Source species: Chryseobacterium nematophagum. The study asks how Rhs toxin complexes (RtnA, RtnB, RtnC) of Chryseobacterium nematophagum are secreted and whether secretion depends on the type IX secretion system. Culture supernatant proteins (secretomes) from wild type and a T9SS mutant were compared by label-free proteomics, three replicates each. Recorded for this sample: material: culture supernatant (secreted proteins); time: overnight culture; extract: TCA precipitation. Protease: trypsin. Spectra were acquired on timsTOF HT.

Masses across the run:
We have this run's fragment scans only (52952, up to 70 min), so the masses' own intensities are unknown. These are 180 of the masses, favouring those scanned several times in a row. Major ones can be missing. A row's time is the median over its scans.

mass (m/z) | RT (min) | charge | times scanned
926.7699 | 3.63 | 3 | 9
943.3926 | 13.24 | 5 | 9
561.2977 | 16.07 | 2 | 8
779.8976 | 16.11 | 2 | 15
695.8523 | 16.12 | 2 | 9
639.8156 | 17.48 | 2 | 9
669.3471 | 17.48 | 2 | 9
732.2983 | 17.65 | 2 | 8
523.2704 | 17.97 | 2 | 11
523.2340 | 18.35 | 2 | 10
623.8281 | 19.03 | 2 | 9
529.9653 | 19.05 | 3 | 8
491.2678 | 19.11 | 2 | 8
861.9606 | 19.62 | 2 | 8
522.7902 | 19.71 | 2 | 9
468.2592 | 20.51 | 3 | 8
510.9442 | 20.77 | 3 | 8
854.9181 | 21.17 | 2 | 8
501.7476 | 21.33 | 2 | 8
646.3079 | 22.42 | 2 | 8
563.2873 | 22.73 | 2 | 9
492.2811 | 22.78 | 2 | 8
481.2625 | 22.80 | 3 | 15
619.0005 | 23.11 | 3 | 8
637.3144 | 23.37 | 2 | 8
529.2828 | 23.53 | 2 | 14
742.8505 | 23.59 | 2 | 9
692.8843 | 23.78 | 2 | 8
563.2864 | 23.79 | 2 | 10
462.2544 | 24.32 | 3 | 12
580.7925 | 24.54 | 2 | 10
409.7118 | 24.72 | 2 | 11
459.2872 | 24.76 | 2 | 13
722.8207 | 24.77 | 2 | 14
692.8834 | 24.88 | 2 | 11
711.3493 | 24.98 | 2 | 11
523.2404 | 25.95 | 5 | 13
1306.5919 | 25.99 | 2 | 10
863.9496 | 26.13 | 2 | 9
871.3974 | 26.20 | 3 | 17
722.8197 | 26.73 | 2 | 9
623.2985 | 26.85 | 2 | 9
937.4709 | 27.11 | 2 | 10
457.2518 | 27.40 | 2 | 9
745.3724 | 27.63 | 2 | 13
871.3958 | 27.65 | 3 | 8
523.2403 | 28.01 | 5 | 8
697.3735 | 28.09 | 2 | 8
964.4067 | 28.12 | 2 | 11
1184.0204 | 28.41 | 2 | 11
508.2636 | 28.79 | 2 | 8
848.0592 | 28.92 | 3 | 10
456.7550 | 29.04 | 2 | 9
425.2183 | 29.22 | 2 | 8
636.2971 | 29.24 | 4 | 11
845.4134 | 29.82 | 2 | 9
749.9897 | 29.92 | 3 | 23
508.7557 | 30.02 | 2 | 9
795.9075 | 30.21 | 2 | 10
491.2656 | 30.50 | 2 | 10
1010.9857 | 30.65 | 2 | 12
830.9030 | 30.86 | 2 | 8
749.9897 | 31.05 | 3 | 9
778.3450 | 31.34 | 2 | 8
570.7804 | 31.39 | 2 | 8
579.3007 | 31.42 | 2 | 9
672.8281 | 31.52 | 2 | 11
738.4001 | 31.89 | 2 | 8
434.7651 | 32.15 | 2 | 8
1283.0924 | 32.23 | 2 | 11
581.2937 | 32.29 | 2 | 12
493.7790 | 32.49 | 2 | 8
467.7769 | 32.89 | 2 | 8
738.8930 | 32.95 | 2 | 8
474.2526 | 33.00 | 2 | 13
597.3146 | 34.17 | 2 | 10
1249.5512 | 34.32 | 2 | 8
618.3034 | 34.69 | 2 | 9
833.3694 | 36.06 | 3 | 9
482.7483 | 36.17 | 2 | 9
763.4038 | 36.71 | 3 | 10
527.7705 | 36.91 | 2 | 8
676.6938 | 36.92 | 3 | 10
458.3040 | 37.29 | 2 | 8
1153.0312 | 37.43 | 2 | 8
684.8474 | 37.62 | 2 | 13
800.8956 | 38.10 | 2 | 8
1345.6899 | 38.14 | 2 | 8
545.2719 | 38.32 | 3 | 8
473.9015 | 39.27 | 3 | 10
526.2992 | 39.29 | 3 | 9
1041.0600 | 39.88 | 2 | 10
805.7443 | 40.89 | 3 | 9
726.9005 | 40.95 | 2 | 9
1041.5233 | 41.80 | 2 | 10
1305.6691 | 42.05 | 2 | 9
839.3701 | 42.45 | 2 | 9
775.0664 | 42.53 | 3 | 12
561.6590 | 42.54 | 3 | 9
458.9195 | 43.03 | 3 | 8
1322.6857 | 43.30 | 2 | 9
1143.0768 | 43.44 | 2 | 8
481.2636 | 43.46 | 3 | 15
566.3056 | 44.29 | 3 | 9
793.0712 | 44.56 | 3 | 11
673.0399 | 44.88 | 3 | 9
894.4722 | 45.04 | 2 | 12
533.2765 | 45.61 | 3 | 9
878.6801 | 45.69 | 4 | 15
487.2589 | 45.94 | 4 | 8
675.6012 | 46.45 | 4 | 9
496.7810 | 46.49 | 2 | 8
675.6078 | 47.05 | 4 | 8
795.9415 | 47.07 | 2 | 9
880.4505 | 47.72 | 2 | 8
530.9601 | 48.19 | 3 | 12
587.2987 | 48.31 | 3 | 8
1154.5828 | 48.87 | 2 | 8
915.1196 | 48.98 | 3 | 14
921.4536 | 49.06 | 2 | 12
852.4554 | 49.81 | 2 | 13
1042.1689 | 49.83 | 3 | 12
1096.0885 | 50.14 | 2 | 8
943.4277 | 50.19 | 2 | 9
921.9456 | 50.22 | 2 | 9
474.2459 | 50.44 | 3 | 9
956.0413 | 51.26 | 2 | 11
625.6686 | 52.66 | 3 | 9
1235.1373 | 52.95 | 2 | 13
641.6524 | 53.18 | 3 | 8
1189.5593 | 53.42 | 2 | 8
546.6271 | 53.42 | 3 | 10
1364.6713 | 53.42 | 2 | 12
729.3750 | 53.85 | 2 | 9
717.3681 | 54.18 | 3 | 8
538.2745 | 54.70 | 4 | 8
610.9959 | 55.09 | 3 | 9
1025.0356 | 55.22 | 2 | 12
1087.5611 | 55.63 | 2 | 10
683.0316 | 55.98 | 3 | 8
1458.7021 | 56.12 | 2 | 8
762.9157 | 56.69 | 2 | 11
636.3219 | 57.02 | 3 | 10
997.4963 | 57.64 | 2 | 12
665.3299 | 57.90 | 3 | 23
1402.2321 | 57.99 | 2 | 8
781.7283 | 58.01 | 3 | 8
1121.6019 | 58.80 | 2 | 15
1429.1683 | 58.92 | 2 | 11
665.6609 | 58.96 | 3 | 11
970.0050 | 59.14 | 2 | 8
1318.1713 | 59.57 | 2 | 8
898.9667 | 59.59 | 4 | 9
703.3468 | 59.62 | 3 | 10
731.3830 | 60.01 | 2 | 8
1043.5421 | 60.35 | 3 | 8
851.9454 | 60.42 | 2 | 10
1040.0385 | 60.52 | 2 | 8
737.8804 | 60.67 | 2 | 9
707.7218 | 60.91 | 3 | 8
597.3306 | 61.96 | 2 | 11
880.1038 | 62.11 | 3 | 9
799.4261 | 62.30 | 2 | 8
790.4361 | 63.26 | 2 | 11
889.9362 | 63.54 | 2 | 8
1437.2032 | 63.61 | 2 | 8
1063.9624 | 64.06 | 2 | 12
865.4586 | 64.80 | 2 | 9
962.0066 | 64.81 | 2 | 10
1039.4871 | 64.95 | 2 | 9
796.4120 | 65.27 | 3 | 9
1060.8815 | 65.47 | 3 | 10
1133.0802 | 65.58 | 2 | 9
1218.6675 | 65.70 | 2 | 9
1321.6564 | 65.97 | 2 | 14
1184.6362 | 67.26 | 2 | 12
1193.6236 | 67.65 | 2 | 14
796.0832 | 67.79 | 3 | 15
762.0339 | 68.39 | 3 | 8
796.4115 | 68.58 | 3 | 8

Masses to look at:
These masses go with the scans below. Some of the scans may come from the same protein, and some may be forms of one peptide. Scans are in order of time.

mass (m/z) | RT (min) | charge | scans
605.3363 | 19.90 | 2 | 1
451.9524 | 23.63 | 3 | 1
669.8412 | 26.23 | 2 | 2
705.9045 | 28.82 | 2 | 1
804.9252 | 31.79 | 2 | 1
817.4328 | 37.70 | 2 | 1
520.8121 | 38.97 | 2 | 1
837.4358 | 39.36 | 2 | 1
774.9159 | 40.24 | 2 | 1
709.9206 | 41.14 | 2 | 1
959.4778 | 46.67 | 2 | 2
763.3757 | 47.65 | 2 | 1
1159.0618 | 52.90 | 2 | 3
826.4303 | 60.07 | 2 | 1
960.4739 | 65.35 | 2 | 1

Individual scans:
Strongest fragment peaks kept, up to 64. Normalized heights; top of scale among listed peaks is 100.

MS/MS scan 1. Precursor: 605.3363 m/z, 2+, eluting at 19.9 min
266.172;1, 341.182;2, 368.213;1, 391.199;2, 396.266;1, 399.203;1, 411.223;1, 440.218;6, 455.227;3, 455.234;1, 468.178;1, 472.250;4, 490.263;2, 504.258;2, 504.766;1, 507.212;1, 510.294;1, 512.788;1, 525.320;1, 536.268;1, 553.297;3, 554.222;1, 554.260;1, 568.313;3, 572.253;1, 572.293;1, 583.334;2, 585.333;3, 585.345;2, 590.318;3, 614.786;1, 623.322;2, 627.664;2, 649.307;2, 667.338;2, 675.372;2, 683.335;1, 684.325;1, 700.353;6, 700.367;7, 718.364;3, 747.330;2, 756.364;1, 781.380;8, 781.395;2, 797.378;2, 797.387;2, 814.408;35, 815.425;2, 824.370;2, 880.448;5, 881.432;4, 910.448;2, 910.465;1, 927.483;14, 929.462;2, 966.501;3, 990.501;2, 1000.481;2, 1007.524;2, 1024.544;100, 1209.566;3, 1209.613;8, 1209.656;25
ID: GKPINDLNNPK
Chance of being right: 0.99
From: 6-carboxy-5,6,7,8-tetrahydropterin synthase (queD, A0A3M7L8U2)
Annotated peaks: 341.182 (y3-NH3), 396.266 (b4), 455.227 (y4-NH3), 455.234 (y8-H2O 2+), 472.250 (y4), 504.258 (y9-NH3 2+), 510.294 (b5), 553.297 (internal PINDL), 568.313 (y5-NH3), 585.333 (y5), 667.338 (internal PINDLN), 683.335 (y6-NH3), 700.367 (y6), 797.378 (y7-NH3), 814.408 (y7), 910.465 (y8-NH3), 927.483 (y8), 966.501 (b9), 1007.524 (y9-NH3), 1024.544 (y9), 1209.656 (p)

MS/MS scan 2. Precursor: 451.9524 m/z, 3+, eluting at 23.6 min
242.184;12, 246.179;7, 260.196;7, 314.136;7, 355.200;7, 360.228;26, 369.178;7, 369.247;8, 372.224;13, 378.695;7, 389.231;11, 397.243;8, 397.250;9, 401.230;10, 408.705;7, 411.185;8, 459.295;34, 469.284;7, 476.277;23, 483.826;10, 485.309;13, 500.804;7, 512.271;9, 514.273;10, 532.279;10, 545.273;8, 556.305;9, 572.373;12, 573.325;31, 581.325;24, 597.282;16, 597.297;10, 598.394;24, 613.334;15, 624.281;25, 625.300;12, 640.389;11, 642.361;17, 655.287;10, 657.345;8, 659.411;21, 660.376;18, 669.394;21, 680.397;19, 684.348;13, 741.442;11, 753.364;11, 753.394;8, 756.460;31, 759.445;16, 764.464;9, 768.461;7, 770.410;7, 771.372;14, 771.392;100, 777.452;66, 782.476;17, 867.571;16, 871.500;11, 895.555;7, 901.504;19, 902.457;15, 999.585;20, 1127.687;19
ID: ILKKDPSLVVNK
Chance of being right: 0.99
From: Putative auto-transporter adhesin head GIN domain-containing protein (D1632_05585, A0A3M7LCZ9)
Annotated peaks: 242.184 (b4 2+), 360.228 (y3), 372.224 (internal KKD), 397.243 (internal PSLV), 459.295 (y4), 485.309 (internal LKKD), 572.373 (y5), 598.394 (b5), 659.411 (y6), 756.460 (y7), 764.464 (b7-H2O), 782.476 (b7), 867.571 (a8), 871.500 (y8), 895.555 (b8), 999.585 (y9), 1127.687 (y10)

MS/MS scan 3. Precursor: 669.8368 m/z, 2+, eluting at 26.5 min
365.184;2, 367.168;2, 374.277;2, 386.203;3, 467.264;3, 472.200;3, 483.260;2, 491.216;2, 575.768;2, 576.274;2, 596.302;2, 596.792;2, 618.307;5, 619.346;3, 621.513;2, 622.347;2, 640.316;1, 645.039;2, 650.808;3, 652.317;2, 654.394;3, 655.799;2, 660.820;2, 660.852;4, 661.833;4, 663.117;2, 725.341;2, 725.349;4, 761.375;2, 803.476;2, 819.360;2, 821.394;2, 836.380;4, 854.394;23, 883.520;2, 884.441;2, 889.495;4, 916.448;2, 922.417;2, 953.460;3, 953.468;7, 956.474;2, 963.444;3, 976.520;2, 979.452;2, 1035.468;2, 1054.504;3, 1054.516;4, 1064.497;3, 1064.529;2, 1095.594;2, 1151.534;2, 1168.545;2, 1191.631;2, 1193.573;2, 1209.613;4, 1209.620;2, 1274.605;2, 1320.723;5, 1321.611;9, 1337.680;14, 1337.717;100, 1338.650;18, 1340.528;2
ID: GINTVESTTAMSK
Chance of being right: 0.99
From: Putative auto-transporter adhesin head GIN domain-containing protein (D1632_05585, A0A3M7LCZ9)
Annotated peaks: 365.184 (y3), 386.203 (b4), 467.264 (b5-H2O), 575.768 (y11-H2O 2+), 576.274 (y11-H2O 2+ 13C), 596.302 (b6-H2O), 660.820 (p-H2O 2+), 725.349 (y7), 836.380 (y8-H2O), 854.394 (y8), 953.460 (y9), 956.474 (b10-H2O), 1054.504 (y10), 1151.534 (y11-NH3), 1168.545 (y11), 1338.650 (p)

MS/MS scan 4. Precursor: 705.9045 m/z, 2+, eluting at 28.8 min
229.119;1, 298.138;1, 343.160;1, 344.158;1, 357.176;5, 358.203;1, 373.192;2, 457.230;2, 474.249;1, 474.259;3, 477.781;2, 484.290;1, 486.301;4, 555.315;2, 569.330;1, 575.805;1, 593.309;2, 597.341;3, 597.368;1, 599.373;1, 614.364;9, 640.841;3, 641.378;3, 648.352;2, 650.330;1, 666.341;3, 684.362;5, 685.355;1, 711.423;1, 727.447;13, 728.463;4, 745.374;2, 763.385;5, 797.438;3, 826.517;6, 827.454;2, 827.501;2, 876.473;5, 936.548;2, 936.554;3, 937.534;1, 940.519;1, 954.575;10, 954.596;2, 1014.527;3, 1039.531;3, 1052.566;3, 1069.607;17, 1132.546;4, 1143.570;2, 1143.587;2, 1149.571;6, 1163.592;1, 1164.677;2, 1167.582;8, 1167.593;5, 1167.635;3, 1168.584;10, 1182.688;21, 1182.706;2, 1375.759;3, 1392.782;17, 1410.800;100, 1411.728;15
ID: EVIDQVIQKNPK
Chance of being right: 0.99
From: Tetratricopeptide repeat protein (D1632_02080, A0A3M7LDF0)
Annotated peaks: 229.119 (b2), 343.160 (internal DQV), 357.176 (internal IDQ), 358.203 (y3), 457.230 (b4), 477.781 (y8 2+), 484.290 (internal IQKN), 486.301 (y4), 575.805 (b10-NH3 2+), 597.341 (y5-NH3), 614.364 (y5), 641.378 (y11 2+), 666.341 (b6-H2O), 684.362 (b6), 727.447 (y6), 797.438 (b7), 826.517 (y7), 937.534 (y8-NH3), 954.575 (y8), 1052.566 (y9-NH3), 1069.607 (y9), 1164.677 (y10-H2O), 1167.635 (b10), 1182.688 (y10), 1410.800 (p)
Probably co-isolated: MIQYLDNIHHK, 2+, precursor 706.36. Ions: 373.192 (b3), 763.385 (y6), 876.473 (y7), 1039.531 (y8), 1167.593 (y9)

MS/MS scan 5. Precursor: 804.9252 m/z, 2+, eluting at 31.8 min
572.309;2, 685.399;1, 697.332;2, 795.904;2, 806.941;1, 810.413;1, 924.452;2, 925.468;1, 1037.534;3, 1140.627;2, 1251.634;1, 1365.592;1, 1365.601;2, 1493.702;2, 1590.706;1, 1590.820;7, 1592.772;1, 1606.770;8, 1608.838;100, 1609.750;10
ID: KTQDVINISTNYGR
Chance of being right: 0.45
Next best: KTQDVINLSTNYGR 0.45
I/L variants: identical fragment masses.
From: DUF3078 domain-containing protein (D1631_02710, A0A3M7TFD7)
Annotated peaks, taking the likeliest candidate: 572.309 (b5), 685.399 (b6), 697.332 (y6), 795.904 (p-H2O 2+), 810.413 (y7), 924.452 (y8), 1037.534 (y9), 1251.634 (y11), 1608.838 (p)

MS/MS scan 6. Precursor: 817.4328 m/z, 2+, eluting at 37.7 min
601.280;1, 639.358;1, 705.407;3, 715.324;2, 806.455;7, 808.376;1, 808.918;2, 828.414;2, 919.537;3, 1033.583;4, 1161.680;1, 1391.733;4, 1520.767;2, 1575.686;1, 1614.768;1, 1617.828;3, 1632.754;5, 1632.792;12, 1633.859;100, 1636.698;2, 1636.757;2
ID: IEDDKNITGFVINR
Chance of being right: 0.99
From: Acyl-CoA dehydrogenase (D1631_10500, A0A3M7TGD4)
Annotated peaks: 601.280 (b5), 705.407 (y6), 715.324 (b6), 806.455 (y7), 808.918 (p-NH3 2+), 828.414 (b7), 919.537 (y8), 1033.583 (y9), 1161.680 (y10), 1391.733 (y12), 1520.767 (y13), 1633.859 (p)

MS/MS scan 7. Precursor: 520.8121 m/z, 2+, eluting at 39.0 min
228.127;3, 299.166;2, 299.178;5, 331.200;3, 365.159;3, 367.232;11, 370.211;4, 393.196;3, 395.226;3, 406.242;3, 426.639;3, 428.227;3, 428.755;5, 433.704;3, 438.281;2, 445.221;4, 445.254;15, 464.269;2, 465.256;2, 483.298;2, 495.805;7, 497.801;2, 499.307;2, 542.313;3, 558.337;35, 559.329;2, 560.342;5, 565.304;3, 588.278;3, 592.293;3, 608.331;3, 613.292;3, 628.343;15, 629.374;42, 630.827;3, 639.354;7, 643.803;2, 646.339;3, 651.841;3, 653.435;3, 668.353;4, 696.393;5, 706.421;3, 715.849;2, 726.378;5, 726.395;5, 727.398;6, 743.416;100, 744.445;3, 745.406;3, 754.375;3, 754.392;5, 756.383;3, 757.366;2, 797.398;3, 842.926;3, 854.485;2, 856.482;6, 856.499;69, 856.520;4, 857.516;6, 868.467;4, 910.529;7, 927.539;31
ID: IALNALNVGR
Chance of being right: 0.99
From: Acyl-CoA dehydrogenase (D1631_10500, A0A3M7TGD4)
Annotated peaks: 370.211 (internal ALNA), 395.226 (b4-NH3), 428.227 (y4-NH3), 428.755 (y8 2+), 445.254 (y4), 464.269 (y9 2+), 483.298 (b5), 558.337 (y5), 629.374 (y6), 726.395 (y7-NH3), 743.416 (y7), 856.499 (y8), 927.539 (y9)

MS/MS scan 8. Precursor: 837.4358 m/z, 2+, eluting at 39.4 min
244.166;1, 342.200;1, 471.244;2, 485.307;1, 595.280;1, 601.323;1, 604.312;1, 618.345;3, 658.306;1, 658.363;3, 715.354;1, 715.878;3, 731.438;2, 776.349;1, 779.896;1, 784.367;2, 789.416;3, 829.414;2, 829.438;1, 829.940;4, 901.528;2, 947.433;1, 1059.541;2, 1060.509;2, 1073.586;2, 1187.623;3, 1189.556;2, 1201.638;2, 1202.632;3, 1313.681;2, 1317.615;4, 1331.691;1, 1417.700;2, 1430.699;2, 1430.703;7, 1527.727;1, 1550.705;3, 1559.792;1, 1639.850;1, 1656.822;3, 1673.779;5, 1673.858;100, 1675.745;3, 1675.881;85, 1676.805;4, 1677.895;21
ID: RFETSYYIEQIPK
Chance of being right: 0.90
From: Tetratricopeptide repeat protein (D1632_02080, A0A3M7LDF0)
Annotated peaks: 244.166 (y2), 485.307 (y4), 595.280 (b9 2+), 784.367 (b6), 947.433 (b7), 1060.509 (b8), 1189.556 (b9), 1317.615 (b10), 1430.699 (b11), 1527.727 (b12), 1673.858 (p)

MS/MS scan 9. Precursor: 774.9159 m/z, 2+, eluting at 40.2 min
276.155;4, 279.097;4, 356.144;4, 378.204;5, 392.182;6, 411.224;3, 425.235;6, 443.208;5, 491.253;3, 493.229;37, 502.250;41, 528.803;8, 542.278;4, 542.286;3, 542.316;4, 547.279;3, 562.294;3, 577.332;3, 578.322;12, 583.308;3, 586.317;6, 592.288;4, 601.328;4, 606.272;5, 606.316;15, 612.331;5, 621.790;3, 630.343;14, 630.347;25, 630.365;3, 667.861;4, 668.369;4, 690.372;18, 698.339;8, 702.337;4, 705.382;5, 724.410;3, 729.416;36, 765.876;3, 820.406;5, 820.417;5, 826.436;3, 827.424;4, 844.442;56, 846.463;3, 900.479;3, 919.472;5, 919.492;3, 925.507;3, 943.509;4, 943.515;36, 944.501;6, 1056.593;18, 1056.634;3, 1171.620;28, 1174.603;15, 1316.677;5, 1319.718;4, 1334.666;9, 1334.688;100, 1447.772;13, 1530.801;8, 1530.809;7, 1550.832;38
ID: TLYDLVDVKPEEK
Chance of being right: 0.99
From: Tetratricopeptide repeat protein (D1632_02080, A0A3M7LDF0)
Annotated peaks: 276.155 (y2), 279.097 (internal YD), 356.144 (internal PEE), 378.204 (b3), 392.182 (internal LYD), 491.253 (internal YDLV), 493.229 (b4), 502.250 (y4), 528.803 (y9 2+), 578.322 (a5), 586.317 (y10 2+), 606.316 (b5), 612.331 (y5-H2O), 630.347 (y5), 705.382 (b6), 729.416 (y6), 820.406 (b7), 826.436 (y7-H2O), 827.424 (y7-NH3), 844.442 (y7), 919.472 (b8), 925.507 (y8-H2O), 943.509 (y8), 1056.593 (y9), 1171.620 (y10), 1316.677 (y11-H2O), 1334.688 (y11), 1447.772 (y12)

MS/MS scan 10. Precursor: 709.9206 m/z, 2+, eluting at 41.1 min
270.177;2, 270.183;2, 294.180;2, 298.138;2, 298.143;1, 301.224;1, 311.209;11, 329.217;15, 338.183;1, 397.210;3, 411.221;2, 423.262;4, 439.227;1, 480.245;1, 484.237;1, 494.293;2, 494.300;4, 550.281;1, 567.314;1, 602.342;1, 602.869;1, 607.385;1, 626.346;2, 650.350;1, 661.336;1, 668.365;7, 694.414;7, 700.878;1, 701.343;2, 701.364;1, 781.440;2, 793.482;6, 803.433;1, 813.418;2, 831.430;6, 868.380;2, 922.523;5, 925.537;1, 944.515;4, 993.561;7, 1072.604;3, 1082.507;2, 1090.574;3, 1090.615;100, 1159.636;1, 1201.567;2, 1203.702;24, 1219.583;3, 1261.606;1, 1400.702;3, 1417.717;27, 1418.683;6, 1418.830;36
ID: SKLPAEVSLAYLK
Chance of being right: 0.99
From: 6-carboxy-5,6,7,8-tetrahydropterin synthase (queD, A0A3M7L8U2)
Annotated peaks: 298.138 (internal PAE), 301.224 (a3), 311.209 (b3-H2O), 329.217 (b3), 397.210 (internal PAEV), 411.221 (internal LPAE), 423.262 (y3), 484.237 (internal PAEVS), 494.300 (y4), 607.385 (y5), 626.346 (b6), 694.414 (y6), 793.482 (y7), 922.523 (y8), 925.537 (b9), 993.561 (y9), 1072.604 (y10-H2O), 1090.615 (y10), 1159.636 (b11), 1203.702 (y11), 1418.830 (p)

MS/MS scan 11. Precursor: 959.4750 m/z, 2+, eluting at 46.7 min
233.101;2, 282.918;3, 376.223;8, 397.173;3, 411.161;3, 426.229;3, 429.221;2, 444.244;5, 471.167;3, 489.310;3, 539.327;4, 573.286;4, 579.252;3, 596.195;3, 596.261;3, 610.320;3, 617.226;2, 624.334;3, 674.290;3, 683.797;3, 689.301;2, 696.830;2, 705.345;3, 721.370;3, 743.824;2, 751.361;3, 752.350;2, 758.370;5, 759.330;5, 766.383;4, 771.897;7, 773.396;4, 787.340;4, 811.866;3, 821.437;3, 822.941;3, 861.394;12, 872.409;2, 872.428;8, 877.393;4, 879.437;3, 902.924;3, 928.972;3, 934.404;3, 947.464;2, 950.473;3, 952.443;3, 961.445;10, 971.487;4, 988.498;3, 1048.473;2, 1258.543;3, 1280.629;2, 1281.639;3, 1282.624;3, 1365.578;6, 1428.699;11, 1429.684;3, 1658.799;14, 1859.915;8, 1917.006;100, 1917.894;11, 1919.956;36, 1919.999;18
ID: IFTFETAHVLYNYDGK
Chance of being right: 0.90
From: 6-carboxy-5,6,7,8-tetrahydropterin synthase (queD, A0A3M7L8U2)
Annotated peaks: 579.252 (y5-NH3), 596.261 (y5), 696.830 (y12-NH3 2+), 705.345 (y12 2+), 721.370 (b6-H2O), 759.330 (y6), 872.409 (y7), 902.924 (y15 2+), 947.464 (b8), 950.473 (p-H2O 2+), 971.487 (y8), 1280.629 (y11), 1281.639 (y11 13C)
Probably co-isolated: YIVLPSDKLEWPEEAK, 2+, precursor 959.01. Ions: 376.223 (b3), 489.310 (b4), 573.286 (y5), 1428.699 (y12)

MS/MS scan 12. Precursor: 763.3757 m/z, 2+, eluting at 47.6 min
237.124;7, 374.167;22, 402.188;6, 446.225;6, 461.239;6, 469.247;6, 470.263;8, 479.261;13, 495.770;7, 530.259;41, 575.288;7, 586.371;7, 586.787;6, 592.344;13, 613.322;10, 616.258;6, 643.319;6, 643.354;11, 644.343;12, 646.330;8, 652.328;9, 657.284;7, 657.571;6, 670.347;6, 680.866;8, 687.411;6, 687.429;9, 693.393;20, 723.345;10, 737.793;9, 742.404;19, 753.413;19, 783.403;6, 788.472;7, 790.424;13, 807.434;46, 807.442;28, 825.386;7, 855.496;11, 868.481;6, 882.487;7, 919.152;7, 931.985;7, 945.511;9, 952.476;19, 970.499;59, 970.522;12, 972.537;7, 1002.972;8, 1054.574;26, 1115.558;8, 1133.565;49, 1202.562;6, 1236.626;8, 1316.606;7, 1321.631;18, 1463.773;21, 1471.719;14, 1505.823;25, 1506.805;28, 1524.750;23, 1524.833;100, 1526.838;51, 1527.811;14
ID: GFSTYYNTLFNAK
Chance of being right: 0.99
From: Tetratricopeptide repeat protein (D1632_02080, A0A3M7LDF0)
Annotated peaks: 479.261 (y4), 592.344 (y5), 693.393 (y6), 807.434 (y7), 970.499 (y8), 1115.558 (y9-H2O), 1133.565 (y9), 1321.631 (y11)

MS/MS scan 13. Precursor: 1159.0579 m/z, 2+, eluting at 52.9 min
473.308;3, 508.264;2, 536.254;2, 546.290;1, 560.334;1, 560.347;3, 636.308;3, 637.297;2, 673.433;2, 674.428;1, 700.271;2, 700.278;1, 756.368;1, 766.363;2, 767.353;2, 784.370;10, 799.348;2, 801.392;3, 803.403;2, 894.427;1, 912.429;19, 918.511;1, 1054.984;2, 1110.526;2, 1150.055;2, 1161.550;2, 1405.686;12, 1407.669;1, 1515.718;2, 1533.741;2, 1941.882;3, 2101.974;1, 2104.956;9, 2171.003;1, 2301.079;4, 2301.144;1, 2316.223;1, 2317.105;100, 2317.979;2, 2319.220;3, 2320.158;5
ID: VIYC(cam)TFQPTC(cam)ENMLSAIAAK
Chance of being right: 0.99
From: 6-carboxy-5,6,7,8-tetrahydropterin synthase (queD, A0A3M7L8U2)
Annotated peaks: 473.308 (y5), 536.254 (b4), 560.347 (y6), 637.297 (b5), 673.433 (y7), 766.363 (b6-H2O), 784.370 (b6), 894.427 (b7-H2O), 912.429 (b7), 918.511 (y9), 1110.526 (b9), 1150.055 (p-H2O 2+), 1405.686 (y13), 1515.718 (y14-H2O), 1533.741 (y14), 1941.882 (y17), 2104.956 (y18), 2171.003 (b19), 2317.105 (p)

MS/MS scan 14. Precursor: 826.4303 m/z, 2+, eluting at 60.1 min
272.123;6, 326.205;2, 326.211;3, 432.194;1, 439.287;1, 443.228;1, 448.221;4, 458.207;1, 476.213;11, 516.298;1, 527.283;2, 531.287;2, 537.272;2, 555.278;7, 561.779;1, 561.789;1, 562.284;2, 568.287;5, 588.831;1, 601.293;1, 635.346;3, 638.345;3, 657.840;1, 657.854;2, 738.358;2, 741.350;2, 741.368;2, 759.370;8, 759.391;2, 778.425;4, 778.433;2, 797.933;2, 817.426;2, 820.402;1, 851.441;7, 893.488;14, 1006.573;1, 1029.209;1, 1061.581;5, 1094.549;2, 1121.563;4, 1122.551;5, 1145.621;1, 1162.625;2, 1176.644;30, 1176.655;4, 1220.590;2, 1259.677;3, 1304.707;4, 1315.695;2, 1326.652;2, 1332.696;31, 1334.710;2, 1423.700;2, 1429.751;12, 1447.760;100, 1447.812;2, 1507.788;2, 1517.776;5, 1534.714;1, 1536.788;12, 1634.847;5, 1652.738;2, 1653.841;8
ID: not identified

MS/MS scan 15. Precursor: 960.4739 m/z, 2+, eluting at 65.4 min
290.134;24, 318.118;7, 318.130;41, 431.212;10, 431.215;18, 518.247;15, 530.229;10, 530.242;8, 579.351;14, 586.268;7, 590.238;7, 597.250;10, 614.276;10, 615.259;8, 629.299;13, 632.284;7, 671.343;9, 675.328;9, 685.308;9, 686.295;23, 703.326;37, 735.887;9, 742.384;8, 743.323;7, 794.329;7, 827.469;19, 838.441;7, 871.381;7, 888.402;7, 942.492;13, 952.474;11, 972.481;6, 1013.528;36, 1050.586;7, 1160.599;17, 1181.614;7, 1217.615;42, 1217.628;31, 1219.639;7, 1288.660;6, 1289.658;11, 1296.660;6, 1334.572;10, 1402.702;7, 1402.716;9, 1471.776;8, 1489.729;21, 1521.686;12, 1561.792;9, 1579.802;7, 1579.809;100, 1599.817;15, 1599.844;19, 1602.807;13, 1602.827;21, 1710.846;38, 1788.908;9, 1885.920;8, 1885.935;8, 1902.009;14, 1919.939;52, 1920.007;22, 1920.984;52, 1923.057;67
ID: MWISNAGFADTFTLFAK
Chance of being right: 0.99
From: Acyl-CoA dehydrogenase (D1631_10500, A0A3M7TGD4)
Annotated peaks: 290.134 (a2), 318.130 (b2), 431.212 (b3), 518.247 (b4), 579.351 (y5), 614.276 (b5-H2O), 615.259 (b5-NH3), 632.284 (b5), 675.328 (a6), 685.308 (b6-H2O), 686.295 (b6-NH3), 703.326 (b6), 743.323 (b7-NH3), 827.469 (y7), 942.492 (y8), 1013.528 (y9), 1160.599 (y10), 1217.615 (y11), 1288.660 (y12), 1402.702 (y13), 1489.729 (y14), 1602.807 (y15), 1788.908 (y16), 1919.939 (p)

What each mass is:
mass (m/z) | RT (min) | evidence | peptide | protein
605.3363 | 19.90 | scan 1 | GKPINDLNNPK | queD
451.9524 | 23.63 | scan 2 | ILKKDPSLVVNK | Putative auto-transporter adhesin head GIN domain-containing protein (A0A3M7LCZ9)
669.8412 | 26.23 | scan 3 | GINTVESTTAMSK | Putative auto-transporter adhesin head GIN domain-containing protein (A0A3M7LCZ9)
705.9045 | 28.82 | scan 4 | EVIDQVIQKNPK | Tetratricopeptide repeat protein (A0A3M7LDF0)
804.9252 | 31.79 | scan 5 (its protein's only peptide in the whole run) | KTQDVINISTNYGR (I or L uncertain) | DUF3078 domain-containing protein (A0A3M7TFD7) (rests on one peptide)
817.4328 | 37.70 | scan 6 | IEDDKNITGFVINR | Acyl-CoA dehydrogenase (A0A3M7TGD4)
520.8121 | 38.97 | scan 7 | IALNALNVGR | Acyl-CoA dehydrogenase (A0A3M7TGD4)
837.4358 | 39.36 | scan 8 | RFETSYYIEQIPK | Tetratricopeptide repeat protein (A0A3M7LDF0)
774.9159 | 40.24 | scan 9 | TLYDLVDVKPEEK | Tetratricopeptide repeat protein (A0A3M7LDF0)
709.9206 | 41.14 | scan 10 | SKLPAEVSLAYLK | queD
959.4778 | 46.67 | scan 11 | IFTFETAHVLYNYDGK | queD
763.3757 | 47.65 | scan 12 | GFSTYYNTLFNAK | Tetratricopeptide repeat protein (A0A3M7LDF0)
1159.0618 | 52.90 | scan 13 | VIYC(cam)TFQPTC(cam)ENMLSAIAAK | queD
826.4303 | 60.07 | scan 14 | no label | -
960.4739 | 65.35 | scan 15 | MWISNAGFADTFTLFAK | Acyl-CoA dehydrogenase (A0A3M7TGD4)

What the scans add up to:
- Scans 1, 10, 11 and 13: 4 peptides of 6-carboxy-5,6,7,8-tetrahydropterin synthase (queD, A0A3M7L8U2). These scans cover residues 7-22, 39-49, 97-116 and 119-131 of its 148 residues.
- Scans 2 and 3: 2 peptides of Putative auto-transporter adhesin head GIN domain-containing protein (D1632_05585, A0A3M7LCZ9). These scans cover residues 48-60 and 272-283 of its 294 residues.
- Scans 4, 8, 9 and 12: 4 peptides of Tetratricopeptide repeat protein (D1632_02080, A0A3M7LDF0). These scans cover residues 33-45, 584-596, 632-644 and 721-732 of its 842 residues.
- Scans 6, 7 and 15: 3 peptides of Acyl-CoA dehydrogenase (D1631_10500, A0A3M7TGD4). These scans cover residues 183-213 and 263-272 of its 596 residues.